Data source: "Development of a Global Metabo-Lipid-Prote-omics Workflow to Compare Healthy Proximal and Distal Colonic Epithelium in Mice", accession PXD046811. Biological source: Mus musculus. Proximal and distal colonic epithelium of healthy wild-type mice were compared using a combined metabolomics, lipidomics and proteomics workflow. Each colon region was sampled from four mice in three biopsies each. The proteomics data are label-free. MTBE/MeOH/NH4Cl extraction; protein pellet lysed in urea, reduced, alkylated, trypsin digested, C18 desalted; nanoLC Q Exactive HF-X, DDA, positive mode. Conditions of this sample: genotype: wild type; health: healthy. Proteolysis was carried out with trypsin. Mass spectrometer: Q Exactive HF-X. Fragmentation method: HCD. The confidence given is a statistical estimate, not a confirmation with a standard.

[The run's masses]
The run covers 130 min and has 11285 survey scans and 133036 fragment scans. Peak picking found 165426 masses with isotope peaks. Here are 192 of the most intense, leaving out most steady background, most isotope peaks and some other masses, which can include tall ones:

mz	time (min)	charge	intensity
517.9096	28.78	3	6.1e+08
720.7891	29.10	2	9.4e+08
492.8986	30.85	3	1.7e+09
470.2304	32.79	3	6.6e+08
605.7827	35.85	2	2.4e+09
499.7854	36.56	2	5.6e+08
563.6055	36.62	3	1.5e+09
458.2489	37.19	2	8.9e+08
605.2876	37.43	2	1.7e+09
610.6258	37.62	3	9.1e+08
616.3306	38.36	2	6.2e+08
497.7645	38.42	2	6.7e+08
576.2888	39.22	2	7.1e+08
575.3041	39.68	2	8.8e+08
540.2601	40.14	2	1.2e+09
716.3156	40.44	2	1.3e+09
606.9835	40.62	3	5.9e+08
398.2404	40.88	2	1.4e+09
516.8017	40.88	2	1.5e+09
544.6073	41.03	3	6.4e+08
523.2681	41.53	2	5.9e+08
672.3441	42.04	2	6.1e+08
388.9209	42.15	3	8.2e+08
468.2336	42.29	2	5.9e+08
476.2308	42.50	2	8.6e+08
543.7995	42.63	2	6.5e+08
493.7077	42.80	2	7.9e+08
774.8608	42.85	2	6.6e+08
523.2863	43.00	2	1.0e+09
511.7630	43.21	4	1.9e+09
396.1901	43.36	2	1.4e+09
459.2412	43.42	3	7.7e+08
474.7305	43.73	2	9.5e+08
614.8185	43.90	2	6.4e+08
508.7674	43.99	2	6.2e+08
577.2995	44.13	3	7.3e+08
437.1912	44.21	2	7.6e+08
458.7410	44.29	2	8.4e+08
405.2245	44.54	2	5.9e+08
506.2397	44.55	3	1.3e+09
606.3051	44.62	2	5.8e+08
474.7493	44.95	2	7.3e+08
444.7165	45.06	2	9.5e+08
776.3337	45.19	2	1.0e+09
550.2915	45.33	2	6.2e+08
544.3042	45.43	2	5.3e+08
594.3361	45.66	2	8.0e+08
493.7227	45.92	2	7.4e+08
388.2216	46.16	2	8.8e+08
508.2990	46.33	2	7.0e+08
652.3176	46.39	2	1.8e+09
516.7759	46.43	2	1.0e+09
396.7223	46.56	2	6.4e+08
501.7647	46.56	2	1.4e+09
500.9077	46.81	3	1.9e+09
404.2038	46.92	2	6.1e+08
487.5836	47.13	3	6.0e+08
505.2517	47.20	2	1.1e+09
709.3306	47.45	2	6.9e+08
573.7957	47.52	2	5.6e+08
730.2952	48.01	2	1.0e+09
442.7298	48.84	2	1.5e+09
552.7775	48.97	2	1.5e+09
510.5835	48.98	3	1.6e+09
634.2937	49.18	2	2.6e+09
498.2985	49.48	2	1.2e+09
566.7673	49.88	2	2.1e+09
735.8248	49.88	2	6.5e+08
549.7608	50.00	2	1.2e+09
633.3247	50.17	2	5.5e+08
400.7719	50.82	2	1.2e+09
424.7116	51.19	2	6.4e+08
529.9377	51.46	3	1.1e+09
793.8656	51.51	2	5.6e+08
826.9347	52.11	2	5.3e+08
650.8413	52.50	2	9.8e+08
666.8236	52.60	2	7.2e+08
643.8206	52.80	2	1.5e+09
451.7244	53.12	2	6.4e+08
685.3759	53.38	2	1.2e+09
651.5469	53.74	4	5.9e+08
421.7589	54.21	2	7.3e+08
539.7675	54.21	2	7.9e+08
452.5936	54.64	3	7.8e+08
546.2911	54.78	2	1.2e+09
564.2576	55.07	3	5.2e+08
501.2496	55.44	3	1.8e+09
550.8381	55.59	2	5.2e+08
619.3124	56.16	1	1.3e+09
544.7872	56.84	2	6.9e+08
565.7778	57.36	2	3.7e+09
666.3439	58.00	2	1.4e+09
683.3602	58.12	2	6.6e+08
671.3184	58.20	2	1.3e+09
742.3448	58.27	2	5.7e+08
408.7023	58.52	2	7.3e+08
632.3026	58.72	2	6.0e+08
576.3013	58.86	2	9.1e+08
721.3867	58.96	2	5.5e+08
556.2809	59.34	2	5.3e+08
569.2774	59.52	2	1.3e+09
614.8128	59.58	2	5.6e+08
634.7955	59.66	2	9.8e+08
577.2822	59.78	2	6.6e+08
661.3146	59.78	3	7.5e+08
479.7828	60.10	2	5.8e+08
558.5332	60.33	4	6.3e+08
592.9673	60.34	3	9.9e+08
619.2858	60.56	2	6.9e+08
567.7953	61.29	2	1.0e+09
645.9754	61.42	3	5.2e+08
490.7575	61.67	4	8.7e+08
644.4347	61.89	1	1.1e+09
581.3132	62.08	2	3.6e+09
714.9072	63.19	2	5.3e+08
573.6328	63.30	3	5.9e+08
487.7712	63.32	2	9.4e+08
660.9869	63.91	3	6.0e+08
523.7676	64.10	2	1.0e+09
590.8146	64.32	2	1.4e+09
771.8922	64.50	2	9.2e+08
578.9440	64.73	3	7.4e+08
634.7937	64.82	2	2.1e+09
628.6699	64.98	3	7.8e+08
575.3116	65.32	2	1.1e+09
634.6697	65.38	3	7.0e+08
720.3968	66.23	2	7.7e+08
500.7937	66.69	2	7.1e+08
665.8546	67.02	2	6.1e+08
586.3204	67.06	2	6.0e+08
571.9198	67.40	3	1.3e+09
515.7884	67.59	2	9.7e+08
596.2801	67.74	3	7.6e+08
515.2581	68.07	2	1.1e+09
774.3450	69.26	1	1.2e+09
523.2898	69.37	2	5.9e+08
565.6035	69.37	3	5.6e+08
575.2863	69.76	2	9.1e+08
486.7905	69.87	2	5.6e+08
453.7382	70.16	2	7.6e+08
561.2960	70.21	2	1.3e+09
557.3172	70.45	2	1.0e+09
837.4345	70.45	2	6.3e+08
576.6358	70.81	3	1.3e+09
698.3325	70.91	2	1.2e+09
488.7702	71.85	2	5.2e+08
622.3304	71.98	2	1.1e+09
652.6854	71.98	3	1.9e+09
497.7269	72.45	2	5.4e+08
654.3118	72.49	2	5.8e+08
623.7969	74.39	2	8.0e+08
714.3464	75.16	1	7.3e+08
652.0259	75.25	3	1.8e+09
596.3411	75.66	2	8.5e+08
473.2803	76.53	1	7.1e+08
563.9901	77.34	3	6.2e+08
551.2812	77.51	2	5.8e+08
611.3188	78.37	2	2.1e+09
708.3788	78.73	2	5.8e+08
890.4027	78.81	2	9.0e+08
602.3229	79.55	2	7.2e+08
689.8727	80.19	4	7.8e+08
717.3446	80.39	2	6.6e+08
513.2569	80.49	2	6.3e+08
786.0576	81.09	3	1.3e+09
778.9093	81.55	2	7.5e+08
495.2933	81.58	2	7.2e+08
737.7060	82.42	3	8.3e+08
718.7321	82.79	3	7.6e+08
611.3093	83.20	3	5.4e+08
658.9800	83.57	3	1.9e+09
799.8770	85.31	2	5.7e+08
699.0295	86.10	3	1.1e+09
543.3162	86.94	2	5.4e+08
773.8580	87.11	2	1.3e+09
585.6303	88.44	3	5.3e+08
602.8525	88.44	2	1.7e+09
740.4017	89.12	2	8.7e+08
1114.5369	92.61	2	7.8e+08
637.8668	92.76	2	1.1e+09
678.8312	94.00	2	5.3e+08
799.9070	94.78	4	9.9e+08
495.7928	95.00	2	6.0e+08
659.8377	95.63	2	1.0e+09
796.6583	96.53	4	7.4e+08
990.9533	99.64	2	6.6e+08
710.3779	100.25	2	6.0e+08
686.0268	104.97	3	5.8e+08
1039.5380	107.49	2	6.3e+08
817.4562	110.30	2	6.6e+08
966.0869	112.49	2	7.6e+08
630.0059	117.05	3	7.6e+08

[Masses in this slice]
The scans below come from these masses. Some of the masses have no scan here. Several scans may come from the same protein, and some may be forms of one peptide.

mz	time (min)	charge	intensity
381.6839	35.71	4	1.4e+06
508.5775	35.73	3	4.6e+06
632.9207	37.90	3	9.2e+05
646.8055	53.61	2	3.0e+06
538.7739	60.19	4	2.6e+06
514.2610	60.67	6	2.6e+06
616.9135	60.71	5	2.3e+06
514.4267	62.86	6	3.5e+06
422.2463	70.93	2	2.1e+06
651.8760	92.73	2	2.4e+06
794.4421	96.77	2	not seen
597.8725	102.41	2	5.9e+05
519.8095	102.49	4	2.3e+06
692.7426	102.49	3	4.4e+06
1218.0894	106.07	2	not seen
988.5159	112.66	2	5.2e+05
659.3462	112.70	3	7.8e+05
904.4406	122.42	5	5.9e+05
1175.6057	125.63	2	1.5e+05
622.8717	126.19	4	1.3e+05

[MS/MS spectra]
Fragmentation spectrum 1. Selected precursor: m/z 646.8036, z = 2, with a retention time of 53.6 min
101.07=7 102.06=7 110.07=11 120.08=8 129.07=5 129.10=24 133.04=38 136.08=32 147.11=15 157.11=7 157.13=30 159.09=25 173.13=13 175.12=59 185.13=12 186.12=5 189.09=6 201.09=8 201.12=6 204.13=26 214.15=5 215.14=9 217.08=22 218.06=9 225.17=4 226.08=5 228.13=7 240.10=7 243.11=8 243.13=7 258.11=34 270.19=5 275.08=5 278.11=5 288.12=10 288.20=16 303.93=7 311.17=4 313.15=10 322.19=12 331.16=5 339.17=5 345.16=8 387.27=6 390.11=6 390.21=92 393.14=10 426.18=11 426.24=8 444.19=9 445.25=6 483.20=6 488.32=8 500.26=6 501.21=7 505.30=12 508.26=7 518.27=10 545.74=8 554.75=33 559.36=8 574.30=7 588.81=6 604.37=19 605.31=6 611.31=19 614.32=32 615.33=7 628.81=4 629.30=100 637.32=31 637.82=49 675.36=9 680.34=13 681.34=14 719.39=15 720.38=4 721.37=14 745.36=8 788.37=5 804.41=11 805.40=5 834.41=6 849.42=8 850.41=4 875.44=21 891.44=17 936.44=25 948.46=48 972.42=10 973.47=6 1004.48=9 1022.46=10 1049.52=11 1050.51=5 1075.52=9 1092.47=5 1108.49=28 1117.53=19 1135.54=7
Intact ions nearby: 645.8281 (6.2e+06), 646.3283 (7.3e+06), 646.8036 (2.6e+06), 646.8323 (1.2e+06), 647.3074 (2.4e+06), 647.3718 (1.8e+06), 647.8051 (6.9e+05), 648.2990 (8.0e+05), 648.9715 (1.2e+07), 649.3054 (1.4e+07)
Assignments:
175.12,y1
288.20,y2
387.27,y3
488.32,y4
559.36,y5
719.39,y6
834.41,y7
891.44,y8
948.46,y9
1108.49,y10
554.75,y10²⁺
185.13,b2
345.16,b3
157.11,y1-H2O
270.19,y2-H2O
545.74,y10-H2O²⁺
157.13,a2
275.08,internal C[+57.0215]GG
390.11,internal C[+57.0215]GGD
133.04,immonium C(cam)
What it could be:
- ALC[+57.0215]GGDC[+57.0215]ATVLR	90%

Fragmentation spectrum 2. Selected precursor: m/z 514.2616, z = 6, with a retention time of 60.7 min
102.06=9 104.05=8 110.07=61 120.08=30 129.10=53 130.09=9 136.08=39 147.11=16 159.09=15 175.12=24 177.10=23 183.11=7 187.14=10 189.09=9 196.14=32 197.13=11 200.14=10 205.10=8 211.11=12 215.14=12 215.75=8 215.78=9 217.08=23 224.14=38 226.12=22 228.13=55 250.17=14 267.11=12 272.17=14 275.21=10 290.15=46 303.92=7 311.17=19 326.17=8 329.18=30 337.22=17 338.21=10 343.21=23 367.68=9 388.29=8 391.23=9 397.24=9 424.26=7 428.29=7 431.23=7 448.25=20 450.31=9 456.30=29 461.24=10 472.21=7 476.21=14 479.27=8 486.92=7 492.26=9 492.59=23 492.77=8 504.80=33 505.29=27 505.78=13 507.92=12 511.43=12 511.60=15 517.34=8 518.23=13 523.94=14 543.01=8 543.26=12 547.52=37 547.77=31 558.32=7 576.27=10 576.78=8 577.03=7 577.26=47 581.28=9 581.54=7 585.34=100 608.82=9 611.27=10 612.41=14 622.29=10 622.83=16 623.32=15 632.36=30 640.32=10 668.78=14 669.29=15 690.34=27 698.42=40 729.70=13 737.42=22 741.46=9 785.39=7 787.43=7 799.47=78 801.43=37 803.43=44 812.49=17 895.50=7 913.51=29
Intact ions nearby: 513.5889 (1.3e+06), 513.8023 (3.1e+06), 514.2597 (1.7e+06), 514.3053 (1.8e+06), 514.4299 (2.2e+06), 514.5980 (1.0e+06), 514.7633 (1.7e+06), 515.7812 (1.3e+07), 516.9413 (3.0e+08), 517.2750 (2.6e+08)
Assignments:
147.11,y1
275.21,y2
388.29,y3
517.34,y4
632.36,y5
267.11,b2
479.27,b4
622.83,b11²⁺
785.39,b14²⁺
523.94,b14³⁺
729.70,b19³⁺
129.10,y1-H2O
130.09,y1-NH3
250.17,y4-H2O²⁺
511.43,parent-NH3⁶⁺
102.06,immonium E
110.07,immonium H
136.08,immonium Y
511.60,parent-NH3⁶⁺ iso1
What it could be:
- HEVLKENGVTHPIDYHTTDYVDEIKK	90%
Probable second peptide in the scan: INTIEIAPR/2 at m/z 513.80, with y1 175.12, b2 228.13, y2 272.17, b3 329.18, y3 343.21, y4 456.30, y5 585.34, y6 698.42, y7 799.47, y8 913.51

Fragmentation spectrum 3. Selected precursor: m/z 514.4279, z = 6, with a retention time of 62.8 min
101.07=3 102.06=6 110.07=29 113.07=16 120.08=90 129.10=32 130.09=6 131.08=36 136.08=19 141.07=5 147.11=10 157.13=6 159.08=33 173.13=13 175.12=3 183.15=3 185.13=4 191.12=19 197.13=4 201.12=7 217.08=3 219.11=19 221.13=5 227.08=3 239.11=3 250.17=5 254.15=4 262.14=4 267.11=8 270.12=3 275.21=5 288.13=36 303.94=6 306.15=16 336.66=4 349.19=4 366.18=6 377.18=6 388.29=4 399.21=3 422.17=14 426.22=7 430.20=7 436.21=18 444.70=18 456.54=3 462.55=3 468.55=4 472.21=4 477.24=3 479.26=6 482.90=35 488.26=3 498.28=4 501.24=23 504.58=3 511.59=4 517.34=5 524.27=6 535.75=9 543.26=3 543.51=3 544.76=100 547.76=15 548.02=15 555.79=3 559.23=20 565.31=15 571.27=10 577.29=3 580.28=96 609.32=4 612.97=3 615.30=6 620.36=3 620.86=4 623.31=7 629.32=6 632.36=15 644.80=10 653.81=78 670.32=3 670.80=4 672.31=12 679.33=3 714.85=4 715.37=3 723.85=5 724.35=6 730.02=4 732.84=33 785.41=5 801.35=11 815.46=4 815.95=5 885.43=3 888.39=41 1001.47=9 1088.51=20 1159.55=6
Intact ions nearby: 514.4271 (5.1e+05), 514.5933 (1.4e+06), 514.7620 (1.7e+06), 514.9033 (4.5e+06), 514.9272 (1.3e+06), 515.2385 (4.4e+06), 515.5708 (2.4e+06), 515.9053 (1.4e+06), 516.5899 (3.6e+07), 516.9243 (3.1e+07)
Against scan 2, the neutral mass is about 1.00 Da heavier. Shared peaks include that scan's b2, b4, y1, y2, y3, y4 and y5. Moved by the same mass, divided by the ion's charge: scan 2's b11²⁺ to 623.31, b14³⁺ to 524.27, b19³⁺ to 730.02.
Assignments:
147.11,y1
275.21,y2
388.29,y3
517.34,y4
632.36,y5
555.79,y9²⁺
504.58,y12³⁺
612.97,y15³⁺
267.11,b2
366.18,b3
479.26,b4
426.22,b7²⁺
623.31,b11²⁺
524.27,b14³⁺
730.02,b19³⁺
129.10,y1-H2O
130.09,y1-NH3
250.17,y4-H2O²⁺
239.11,a2
102.06,immonium E
110.07,immonium H
136.08,immonium Y
What it could be:
- HEVLKEN[+0.9840]GVTHPIDYHTTDYVDEIKK	80%
- HEVLKENGVTHPIDYHTTDYVDEIKK at M+1	5%
Either deamidation, or the instrument picked a heavier isotope.

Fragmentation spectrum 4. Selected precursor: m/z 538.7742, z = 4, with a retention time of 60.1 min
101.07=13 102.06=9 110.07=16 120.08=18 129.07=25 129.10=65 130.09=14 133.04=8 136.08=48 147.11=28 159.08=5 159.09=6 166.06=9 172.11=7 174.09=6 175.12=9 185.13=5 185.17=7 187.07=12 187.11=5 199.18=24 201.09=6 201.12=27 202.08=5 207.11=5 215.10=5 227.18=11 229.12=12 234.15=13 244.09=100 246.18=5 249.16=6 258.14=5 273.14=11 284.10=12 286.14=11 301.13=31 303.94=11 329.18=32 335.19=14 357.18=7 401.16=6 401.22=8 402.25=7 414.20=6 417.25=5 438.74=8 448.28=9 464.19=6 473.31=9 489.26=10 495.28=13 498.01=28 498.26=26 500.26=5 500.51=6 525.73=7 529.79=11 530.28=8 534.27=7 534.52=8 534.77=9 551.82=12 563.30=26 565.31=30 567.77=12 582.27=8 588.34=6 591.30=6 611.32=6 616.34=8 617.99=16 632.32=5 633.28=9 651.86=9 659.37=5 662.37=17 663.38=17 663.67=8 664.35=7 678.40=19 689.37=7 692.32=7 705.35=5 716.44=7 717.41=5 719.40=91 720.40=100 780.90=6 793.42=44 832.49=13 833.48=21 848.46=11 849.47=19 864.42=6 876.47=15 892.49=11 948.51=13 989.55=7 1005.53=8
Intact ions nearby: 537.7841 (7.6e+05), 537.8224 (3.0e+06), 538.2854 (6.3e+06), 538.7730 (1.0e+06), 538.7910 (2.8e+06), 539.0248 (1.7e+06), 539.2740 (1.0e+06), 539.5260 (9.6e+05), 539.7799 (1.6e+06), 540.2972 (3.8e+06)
Assignments:
147.11,y1
246.18,y2
473.31,y4
716.44,y6
876.47,y7
438.74,y7²⁺
989.55,y8
495.28,y8²⁺
551.82,y9²⁺
616.34,y10²⁺
651.86,y11²⁺
780.90,y13²⁺
617.99,y15³⁺
663.67,y16³⁺
498.01,y16⁴⁺
301.13,b2
464.19,b3
525.73,b8²⁺
582.27,b9²⁺
129.10,y1-H2O
130.09,y1-NH3
273.14,a2
534.27,parent-H2O⁴⁺
534.52,parent-NH3⁴⁺
101.07,immonium Q
102.06,immonium E
110.07,immonium H
133.04,immonium C(cam)
136.08,immonium Y
498.26,y16⁴⁺ iso1
534.77,parent-NH3⁴⁺ iso1
What it could be:
- YHYKEEAEIIC[+57.0215]DKVQVK	99%
Probable second peptide in the scan: AGDLGVDLTSK/2 at m/z 538.29, with b2 129.07, y2 234.15, b3 244.09, y3 335.19, b4 357.18, b5 414.20, y4 448.28, y5 563.30, y7 719.40, y8 832.49

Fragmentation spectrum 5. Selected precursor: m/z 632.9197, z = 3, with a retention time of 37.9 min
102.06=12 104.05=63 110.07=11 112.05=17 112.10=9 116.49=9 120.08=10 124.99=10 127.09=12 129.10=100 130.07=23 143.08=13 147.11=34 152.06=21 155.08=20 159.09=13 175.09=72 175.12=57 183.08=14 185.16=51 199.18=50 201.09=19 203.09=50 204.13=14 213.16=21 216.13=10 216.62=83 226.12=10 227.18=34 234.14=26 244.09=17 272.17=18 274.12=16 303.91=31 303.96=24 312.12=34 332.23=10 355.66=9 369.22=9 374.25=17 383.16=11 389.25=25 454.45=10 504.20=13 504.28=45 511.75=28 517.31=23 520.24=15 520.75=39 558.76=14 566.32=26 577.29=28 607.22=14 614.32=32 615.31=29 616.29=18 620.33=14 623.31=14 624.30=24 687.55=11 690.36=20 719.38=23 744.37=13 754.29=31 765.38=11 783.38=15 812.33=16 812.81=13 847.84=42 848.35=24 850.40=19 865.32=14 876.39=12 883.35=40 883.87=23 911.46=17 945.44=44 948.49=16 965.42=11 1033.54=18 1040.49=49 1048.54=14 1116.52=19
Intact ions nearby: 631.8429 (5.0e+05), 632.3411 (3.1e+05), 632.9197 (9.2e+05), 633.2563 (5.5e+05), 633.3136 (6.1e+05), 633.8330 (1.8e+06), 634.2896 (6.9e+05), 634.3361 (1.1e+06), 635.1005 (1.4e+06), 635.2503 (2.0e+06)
Assignments:
147.11,y1
204.13,y2
332.23,y3
389.25,y4
504.28,y5
690.36,y6
850.40,y7
965.42,y8
812.33,y14²⁺
847.84,y15²⁺
883.35,y16²⁺
203.09,b2
274.12,b3
129.10,y1-H2O
175.09,a2
102.06,immonium E
104.05,immonium M
159.09,immonium W
What it could be:
- MAAGNENEDDC[+57.0215]WN[+0.9840]GKGK	99%

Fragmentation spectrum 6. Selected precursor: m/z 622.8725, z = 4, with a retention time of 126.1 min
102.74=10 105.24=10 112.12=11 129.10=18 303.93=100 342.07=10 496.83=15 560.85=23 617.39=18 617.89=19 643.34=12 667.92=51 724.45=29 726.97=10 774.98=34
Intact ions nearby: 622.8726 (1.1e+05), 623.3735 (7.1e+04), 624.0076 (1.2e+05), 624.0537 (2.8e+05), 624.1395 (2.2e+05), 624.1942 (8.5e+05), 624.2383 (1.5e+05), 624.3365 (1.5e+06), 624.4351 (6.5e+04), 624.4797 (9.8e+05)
Assignments:
496.83,y9²⁺
560.85,y10²⁺
617.39,y11²⁺
667.92,y12²⁺
724.45,y13²⁺
774.98,y14²⁺
617.89,y11²⁺ iso1
What it could be:
- KAN[+0.9840]GVVQELTLTLQALGLPRPLR	80%

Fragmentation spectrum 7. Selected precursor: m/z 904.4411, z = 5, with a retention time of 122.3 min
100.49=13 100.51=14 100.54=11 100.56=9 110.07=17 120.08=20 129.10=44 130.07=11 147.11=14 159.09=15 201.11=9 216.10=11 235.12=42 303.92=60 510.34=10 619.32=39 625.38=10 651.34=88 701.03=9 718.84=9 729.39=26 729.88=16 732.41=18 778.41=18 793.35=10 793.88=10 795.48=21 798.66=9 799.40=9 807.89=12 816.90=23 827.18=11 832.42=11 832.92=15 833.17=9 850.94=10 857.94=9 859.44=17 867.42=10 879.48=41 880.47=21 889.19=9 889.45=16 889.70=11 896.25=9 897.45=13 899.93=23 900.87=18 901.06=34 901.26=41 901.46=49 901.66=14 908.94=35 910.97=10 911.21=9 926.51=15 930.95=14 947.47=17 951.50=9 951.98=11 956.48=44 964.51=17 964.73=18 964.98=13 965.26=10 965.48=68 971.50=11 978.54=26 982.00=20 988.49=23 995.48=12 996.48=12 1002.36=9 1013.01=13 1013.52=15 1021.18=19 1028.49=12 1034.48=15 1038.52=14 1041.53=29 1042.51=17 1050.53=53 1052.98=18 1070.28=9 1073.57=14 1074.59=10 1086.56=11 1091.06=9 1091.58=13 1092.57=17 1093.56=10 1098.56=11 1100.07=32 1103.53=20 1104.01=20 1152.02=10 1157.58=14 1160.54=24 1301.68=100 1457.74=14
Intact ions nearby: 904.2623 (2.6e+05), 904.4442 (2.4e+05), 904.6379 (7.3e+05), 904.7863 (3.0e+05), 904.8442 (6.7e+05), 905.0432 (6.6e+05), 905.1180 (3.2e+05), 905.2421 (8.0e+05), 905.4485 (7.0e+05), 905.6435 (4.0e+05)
Assignments:
147.11,y1
510.34,y4
625.38,y5
795.48,y7
926.51,y8
1073.57,y9
1301.68,y11
651.34,y11²⁺
729.39,y13²⁺
850.94,y15²⁺
930.95,y16²⁺
995.48,y17²⁺
1052.98,y18²⁺
1103.53,y19²⁺
1160.54,y20²⁺
235.12,b2
718.84,b12²⁺
816.90,b14²⁺
908.94,b16²⁺
965.48,b17²⁺
1050.53,b19²⁺
1100.07,b20²⁺
129.10,y1-H2O
1152.02,y20-NH3²⁺
889.45,b8-NH3
807.89,b14-H2O²⁺
899.93,b16-H2O²⁺
956.48,b17-H2O²⁺
1013.01,b18-H2O²⁺
1013.52,b18-NH3²⁺
1041.53,b19-H2O²⁺
1091.06,b20-H2O²⁺
216.10,internal NT
110.07,immonium H
120.08,immonium F
159.09,immonium W
What it could be:
- HPQELLTSMDFHPVPSIIGVNTDEC[+57.0215]GWGVPMFMGLDHIIK	98%

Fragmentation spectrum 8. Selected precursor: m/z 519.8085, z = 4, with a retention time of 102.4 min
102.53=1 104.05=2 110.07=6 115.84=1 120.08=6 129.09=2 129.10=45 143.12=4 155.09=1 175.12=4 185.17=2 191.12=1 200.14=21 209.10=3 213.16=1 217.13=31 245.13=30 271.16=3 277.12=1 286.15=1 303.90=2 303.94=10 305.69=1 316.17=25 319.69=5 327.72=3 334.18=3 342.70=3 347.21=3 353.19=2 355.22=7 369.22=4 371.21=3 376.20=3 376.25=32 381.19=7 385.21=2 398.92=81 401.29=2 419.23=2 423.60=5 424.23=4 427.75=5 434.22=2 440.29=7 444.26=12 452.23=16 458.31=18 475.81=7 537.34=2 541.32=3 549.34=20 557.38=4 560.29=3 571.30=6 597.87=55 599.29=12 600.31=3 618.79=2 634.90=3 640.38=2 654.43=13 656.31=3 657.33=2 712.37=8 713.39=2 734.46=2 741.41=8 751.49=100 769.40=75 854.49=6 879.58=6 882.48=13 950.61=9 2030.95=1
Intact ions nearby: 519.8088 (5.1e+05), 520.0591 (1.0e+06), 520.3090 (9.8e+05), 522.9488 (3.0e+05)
Assignments:
175.12,y1
401.29,y3
458.31,y4
557.38,y5
654.43,y6
327.72,y6²⁺
751.49,y7
376.25,y7²⁺
879.58,y8
440.29,y8²⁺
950.61,y9
475.81,y9²⁺
549.34,y10²⁺
597.87,y11²⁺
398.92,y11³⁺
381.19,b4
452.23,b5
599.29,b6
712.37,b7
769.40,b8
385.21,b8²⁺
882.48,b9
734.46,y7-NH3
434.22,b5-H2O
376.20,b8-H2O²⁺
353.19,a4
424.23,a5
571.30,a6
741.41,a8
854.49,a9
200.14,internal AK
209.10,internal HA
217.13,internal PF-CO
245.13,internal PF
316.17,internal PFA
347.21,internal FAK
444.26,internal PFAK
541.32,internal PFAKP
110.07,immonium H
120.08,immonium F
What it could be:
- SGVHAFLGIPFAKPPVGLLR	99%

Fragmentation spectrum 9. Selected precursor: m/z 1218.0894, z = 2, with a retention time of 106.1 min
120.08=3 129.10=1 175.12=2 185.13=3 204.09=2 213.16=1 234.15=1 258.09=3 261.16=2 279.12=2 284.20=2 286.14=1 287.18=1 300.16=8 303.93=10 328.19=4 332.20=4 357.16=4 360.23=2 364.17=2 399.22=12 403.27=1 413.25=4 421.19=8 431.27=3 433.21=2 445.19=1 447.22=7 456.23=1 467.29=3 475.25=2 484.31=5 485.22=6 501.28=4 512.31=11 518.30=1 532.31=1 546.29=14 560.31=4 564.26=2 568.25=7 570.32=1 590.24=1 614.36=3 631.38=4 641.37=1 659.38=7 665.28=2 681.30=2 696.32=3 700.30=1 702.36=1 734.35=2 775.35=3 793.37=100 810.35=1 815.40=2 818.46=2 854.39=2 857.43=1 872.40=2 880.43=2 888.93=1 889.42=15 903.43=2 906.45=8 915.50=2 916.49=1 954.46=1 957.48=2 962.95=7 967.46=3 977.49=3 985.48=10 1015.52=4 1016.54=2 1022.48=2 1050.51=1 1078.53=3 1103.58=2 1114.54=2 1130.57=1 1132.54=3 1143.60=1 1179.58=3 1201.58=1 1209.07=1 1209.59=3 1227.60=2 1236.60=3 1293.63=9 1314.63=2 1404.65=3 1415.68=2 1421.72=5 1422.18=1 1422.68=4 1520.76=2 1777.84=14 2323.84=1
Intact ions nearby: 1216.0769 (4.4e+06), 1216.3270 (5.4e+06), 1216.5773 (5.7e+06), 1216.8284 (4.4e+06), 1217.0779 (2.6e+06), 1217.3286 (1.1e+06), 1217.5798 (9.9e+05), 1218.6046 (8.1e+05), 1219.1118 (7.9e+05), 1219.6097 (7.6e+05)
Assignments:
234.15,y2
815.40,y6
1015.52,y8
1130.57,y9
1227.60,y10
1314.63,y11
1415.68,y12
1022.48,y18²⁺
279.12,b2
888.93,b16²⁺
129.10,y1-H2O
985.48,y17-NH3²⁺
880.43,b16-NH3²⁺
1209.07,parent-H2O²⁺
1209.59,parent-NH3²⁺
120.08,immonium F
What it could be:
- MFIGGLSWQTSPDSLRDYFSK	90%

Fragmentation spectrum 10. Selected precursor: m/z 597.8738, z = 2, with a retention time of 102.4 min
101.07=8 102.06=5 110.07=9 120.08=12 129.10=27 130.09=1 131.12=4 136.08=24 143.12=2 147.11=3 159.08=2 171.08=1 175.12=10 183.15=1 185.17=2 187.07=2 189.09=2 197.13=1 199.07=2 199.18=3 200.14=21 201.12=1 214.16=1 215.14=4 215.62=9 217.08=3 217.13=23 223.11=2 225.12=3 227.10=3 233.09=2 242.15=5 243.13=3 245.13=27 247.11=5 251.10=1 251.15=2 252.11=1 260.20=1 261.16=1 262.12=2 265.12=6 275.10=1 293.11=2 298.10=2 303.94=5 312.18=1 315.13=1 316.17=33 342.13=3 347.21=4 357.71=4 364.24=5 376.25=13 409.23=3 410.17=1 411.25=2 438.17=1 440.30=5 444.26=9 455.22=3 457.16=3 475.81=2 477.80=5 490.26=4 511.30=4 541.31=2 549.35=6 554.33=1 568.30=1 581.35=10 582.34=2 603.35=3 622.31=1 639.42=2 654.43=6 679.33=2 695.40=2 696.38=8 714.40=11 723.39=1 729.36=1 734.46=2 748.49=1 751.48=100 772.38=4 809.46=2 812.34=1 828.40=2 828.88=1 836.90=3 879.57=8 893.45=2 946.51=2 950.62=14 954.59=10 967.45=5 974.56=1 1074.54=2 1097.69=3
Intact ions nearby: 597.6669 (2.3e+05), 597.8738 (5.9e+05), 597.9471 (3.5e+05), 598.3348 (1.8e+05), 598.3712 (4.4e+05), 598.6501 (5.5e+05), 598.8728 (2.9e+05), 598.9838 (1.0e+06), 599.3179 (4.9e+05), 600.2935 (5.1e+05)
Against scan 8, this peptide measures about 881.47 Da lighter. Shared peaks include that scan's y6, y7, y7²⁺, y8, y8²⁺, y9, y9²⁺ and y10²⁺.
Assignments:
175.12,y1
654.43,y6
751.48,y7
376.25,y7²⁺
879.57,y8
440.30,y8²⁺
950.62,y9
475.81,y9²⁺
1097.69,y10
549.35,y10²⁺
245.13,b2
316.17,b3
444.26,b4
541.31,b5
734.46,y7-NH3
217.13,a2
197.13,internal PV
200.14,internal AK
347.21,internal FAK
120.08,immonium F
What it could be:
- PFAKPPVGLLR	99%

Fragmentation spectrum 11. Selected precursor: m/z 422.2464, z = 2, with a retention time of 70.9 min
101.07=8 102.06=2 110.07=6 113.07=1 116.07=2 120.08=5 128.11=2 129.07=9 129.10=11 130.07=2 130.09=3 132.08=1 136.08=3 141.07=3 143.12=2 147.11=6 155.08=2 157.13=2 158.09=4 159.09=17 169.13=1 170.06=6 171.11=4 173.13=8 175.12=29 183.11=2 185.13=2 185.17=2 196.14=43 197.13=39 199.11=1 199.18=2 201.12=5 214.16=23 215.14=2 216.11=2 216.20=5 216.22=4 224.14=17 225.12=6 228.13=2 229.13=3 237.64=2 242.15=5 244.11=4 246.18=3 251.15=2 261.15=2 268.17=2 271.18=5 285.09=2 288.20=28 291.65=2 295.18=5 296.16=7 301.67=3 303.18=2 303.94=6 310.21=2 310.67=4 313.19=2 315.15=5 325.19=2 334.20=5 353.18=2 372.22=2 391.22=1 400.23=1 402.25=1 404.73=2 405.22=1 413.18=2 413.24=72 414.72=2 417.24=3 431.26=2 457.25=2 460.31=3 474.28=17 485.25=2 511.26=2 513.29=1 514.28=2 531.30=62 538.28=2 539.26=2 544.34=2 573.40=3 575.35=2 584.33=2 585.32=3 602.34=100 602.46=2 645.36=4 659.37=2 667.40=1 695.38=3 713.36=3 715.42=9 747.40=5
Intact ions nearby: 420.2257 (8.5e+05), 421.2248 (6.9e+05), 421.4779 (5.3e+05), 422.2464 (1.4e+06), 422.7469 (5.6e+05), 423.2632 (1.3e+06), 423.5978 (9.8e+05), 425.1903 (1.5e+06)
Assignments:
175.12,y1
288.20,y2
474.28,y3
531.30,y4
602.34,y5
301.67,y5²⁺
715.42,y6
242.15,b2
313.19,b3
158.09,y1-NH3
271.18,y2-NH3
457.25,y3-NH3
514.28,y4-NH3
585.32,y5-NH3
224.14,b2-H2O
225.12,b2-NH3
295.18,b3-H2O
296.16,b3-NH3
353.18,b4-NH3
538.28,b5-H2O
539.26,b5-NH3
101.07,a1
214.16,a2
413.24,parent-H2O²⁺
129.07,internal AG
157.13,internal LA-CO
185.13,internal LA
216.11,internal GW-CO
244.11,internal GW
315.15,internal AGW
159.09,immonium W
What it could be:
- QLAGWLR	99%

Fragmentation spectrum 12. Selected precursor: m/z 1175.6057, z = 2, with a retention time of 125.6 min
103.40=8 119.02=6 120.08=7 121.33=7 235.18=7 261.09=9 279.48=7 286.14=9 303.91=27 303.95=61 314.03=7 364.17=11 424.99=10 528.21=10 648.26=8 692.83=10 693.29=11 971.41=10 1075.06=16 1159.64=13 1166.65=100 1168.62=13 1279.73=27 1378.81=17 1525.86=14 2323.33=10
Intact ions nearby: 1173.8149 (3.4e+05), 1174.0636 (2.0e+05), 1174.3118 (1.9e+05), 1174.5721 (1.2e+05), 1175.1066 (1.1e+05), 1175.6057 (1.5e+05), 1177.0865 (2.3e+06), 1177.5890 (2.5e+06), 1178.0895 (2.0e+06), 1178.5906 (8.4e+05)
Assignments:
1166.65,y10
1279.73,y11
1378.81,y12
1525.86,y13
261.09,b2
693.29,b6
971.41,b8
528.21,b5-H2O
120.08,immonium F
What it could be:
- EMLGDFMFVIPALQVAHFQR at M+1	90%

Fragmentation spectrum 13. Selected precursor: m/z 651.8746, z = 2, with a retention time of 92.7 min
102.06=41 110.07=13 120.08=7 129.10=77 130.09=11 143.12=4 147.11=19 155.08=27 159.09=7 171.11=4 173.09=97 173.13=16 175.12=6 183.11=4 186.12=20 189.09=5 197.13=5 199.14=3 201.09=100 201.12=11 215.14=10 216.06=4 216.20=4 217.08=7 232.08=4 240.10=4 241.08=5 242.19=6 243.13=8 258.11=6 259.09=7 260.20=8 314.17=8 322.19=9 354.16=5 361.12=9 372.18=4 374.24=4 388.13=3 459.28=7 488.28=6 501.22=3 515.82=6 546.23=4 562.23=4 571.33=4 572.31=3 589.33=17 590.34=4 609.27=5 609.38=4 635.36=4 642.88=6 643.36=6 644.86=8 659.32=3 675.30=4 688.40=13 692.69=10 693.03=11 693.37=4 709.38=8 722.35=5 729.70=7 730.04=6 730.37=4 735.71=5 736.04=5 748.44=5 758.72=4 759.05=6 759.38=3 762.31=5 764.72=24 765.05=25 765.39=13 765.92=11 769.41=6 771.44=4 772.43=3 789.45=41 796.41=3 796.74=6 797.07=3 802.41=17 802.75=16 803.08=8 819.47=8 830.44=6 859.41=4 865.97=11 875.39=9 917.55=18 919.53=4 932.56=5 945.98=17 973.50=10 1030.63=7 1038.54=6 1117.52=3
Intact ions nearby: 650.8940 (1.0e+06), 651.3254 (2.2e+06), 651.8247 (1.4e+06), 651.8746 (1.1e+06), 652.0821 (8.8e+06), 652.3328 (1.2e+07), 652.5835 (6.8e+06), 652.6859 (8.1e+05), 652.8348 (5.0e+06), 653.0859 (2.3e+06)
Assignments:
147.11,y1
635.36,y5
748.44,y6
819.47,y7
932.56,y8
258.11,b2
129.10,y1-H2O
130.09,y1-NH3
240.10,b2-H2O
241.08,b2-NH3
354.16,b3-NH3
642.88,parent-H2O²⁺
643.36,parent-NH3²⁺
102.06,immonium E
120.08,immonium F
What it could be:
- QEILAINQVFK	90%

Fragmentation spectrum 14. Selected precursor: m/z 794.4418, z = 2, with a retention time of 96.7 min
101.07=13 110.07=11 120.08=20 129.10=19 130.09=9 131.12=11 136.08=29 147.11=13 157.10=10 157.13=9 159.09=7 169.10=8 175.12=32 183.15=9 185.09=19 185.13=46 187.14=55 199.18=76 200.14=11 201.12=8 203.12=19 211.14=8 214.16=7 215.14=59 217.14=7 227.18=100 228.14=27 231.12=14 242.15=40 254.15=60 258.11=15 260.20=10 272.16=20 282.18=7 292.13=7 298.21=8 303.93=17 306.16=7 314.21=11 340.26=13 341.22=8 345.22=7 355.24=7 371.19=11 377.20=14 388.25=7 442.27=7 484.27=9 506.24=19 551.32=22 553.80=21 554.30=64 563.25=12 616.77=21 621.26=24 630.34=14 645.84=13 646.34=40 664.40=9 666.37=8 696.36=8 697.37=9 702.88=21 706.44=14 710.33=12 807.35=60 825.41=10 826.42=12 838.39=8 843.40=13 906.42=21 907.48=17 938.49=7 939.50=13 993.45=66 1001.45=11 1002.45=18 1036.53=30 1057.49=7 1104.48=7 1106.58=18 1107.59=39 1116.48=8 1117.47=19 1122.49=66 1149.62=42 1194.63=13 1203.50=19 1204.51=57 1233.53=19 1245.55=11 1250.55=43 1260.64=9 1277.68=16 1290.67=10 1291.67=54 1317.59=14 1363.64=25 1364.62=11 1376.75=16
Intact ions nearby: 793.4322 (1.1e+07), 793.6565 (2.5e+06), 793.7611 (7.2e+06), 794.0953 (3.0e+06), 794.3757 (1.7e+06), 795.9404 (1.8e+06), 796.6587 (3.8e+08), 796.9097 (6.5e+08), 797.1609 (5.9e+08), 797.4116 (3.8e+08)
Assignments:
175.12,y1
696.36,y6
825.41,y7
938.49,y8
1106.58,y10
553.80,y10²⁺
1290.67,y12
645.84,y12²⁺
185.13,b2
298.21,b3
157.13,a2
136.08,immonium Y
What it could be:
- LALPSPALEYTLGSR	90%
Probable second peptide in the scan: LLIQESVWDEAMR/2 at m/z 795.41, with b2 227.18, y2 306.16, b3 340.26, y3 377.20, y4 506.24, y5 621.26, y6 807.35, y7 906.42, y8 993.45, y9 1122.49, y10 1250.55, y11 1363.64

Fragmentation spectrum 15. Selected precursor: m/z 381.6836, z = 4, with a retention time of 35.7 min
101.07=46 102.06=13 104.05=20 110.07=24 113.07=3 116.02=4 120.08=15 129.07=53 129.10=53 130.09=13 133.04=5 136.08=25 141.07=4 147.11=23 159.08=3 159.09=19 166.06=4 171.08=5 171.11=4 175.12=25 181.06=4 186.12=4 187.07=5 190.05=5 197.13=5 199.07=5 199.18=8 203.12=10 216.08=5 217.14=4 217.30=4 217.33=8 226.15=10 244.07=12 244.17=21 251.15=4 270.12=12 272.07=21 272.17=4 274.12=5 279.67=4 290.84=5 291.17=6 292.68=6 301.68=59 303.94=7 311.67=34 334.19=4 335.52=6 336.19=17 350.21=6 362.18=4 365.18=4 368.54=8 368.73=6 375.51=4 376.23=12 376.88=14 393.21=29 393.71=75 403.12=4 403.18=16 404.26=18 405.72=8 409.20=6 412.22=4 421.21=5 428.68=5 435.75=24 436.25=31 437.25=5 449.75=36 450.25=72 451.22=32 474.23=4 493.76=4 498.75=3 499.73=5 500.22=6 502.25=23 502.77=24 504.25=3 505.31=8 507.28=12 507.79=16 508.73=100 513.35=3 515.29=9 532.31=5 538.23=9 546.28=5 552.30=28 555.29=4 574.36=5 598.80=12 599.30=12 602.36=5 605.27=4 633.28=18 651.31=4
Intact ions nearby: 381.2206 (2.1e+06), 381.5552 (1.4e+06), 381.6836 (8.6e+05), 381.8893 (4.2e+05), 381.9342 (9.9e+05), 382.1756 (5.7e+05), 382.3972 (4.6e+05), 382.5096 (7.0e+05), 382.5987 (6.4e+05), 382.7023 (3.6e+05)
Assignments:
175.12,y1
404.26,y3
505.31,y4
602.36,y5
301.68,y5²⁺
437.25,y7²⁺
502.77,y8²⁺
335.52,y8³⁺
552.30,y9²⁺
368.54,y9³⁺
412.22,y10³⁺
292.68,y5-H2O²⁺
493.76,y8-H2O²⁺
272.07,b2-H2O
102.06,a1
104.05,immonium M
133.04,immonium C(cam)
What it could be:
- EC[+57.0215]MVMRDPTTKR	99%

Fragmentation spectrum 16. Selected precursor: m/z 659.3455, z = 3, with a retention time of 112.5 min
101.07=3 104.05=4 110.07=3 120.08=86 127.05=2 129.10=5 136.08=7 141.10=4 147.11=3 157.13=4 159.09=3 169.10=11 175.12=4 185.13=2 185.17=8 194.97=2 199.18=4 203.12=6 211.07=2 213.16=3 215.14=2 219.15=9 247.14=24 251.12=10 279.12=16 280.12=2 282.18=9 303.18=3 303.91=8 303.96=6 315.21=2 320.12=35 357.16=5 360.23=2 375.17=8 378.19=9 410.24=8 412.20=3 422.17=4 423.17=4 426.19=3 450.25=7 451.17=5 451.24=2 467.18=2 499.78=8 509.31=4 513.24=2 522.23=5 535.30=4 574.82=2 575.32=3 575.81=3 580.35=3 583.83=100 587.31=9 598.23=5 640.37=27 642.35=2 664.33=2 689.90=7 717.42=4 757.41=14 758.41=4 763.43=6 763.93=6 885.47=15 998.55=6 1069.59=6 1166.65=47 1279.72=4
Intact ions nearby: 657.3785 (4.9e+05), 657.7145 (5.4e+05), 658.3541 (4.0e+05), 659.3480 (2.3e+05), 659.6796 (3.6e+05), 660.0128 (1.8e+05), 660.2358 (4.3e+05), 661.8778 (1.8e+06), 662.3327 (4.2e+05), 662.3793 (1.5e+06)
Assignments:
175.12,y1
303.18,y2
450.25,y3
587.31,y4
757.41,y6
885.47,y7
998.55,y8
499.78,y8²⁺
1069.59,y9
535.30,y9²⁺
1166.65,y10
583.83,y10²⁺
1279.72,y11
640.37,y11²⁺
689.90,y12²⁺
763.43,y13²⁺
320.12,b3
451.17,b4
598.23,b5
575.32,y10-NH3²⁺
423.17,a4
141.10,internal PA-CO
157.13,internal AL-CO
169.10,internal PA
185.13,internal AL
185.17,internal VI-CO
213.16,internal VI
219.15,internal FV-CO
247.14,internal FV
251.12,internal FM-CO
279.12,internal FM
282.18,internal IPA
360.23,internal FVI
378.19,internal MFV
410.24,internal PALQ
426.19,internal FMF
509.31,internal PALQV
580.35,internal PALQVA
101.07,immonium Q
104.05,immonium M
110.07,immonium H
120.08,immonium F
763.93,y13²⁺ iso1
What it could be:
- GDFMFVIPALQVAHFQR	99%

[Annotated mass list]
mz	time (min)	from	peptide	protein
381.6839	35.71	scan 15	EC[+57.0215]MVMRDPTTKR	Msi2
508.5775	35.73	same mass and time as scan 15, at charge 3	EC[+57.0215]MVMRDPTTKR	Msi2
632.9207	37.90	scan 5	MAAGNENEDDC[+57.0215]WN[+0.9840]GKGK	Gpc4
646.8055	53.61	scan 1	ALC[+57.0215]GGDC[+57.0215]ATVLR	Fam98c
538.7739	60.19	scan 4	YHYKEEAEIIC[+57.0215]DKVQVK	Nanp
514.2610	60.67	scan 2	HEVLKENGVTHPIDYHTTDYVDEIKK	Vat1
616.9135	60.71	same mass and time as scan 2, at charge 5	HEVLKENGVTHPIDYHTTDYVDEIKK	Vat1
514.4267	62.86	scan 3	HEVLKEN[+0.9840]GVTHPIDYHTTDYVDEIKK (uncertain)	Vat1
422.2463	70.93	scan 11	QLAGWLR	Fam98c
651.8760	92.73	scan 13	QEILAINQVFK	Ces2a
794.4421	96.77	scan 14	LALPSPALEYTLGSR	Irf2bp1
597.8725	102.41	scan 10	PFAKPPVGLLR	Ces2a
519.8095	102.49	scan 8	SGVHAFLGIPFAKPPVGLLR	Ces2a
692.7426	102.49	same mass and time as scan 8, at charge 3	SGVHAFLGIPFAKPPVGLLR	Ces2a
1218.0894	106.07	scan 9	MFIGGLSWQTSPDSLRDYFSK	Msi2
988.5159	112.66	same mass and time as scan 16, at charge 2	GDFMFVIPALQVAHFQR	Ces2a (or a close relative)
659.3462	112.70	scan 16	GDFMFVIPALQVAHFQR	Ces2a (or a close relative)
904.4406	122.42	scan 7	HPQELLTSMDFHPVPSIIGVNTDEC[+57.0215]GWGVPMFMGLDHIIK	Ces2a
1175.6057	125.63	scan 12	EMLGDFMFVIPALQVAHFQR at M+1	Ces2a
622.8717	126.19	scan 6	KAN[+0.9840]GVVQELTLTLQALGLPRPLR (uncertain)	Fam98c, if the peptide is right

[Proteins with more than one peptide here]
- Scans 1 and 11: 2 peptides of Family with sequence similarity 98, member C (Fam98c, E9PYD1). These scans cover residues 73-79 and 87-98 of its 344 residues. Scan 6 may belong here too.
- Scans 7, 8, 10, 12, 13 and 16: 6 peptides of Pyrethroid hydrolase Ces2a (Ces2a, Q8QZR3). These scans cover residues 53-72, 297-307, 321-360 and 408-427 of its 558 residues. 1 of the peptides could also come from a close relative.
- Scans 9 and 15: 2 peptides of RNA-binding protein Musashi homolog 2 (Msi2, Q920Q6). These scans cover residues 23-43 and 49-60 of its 346 residues.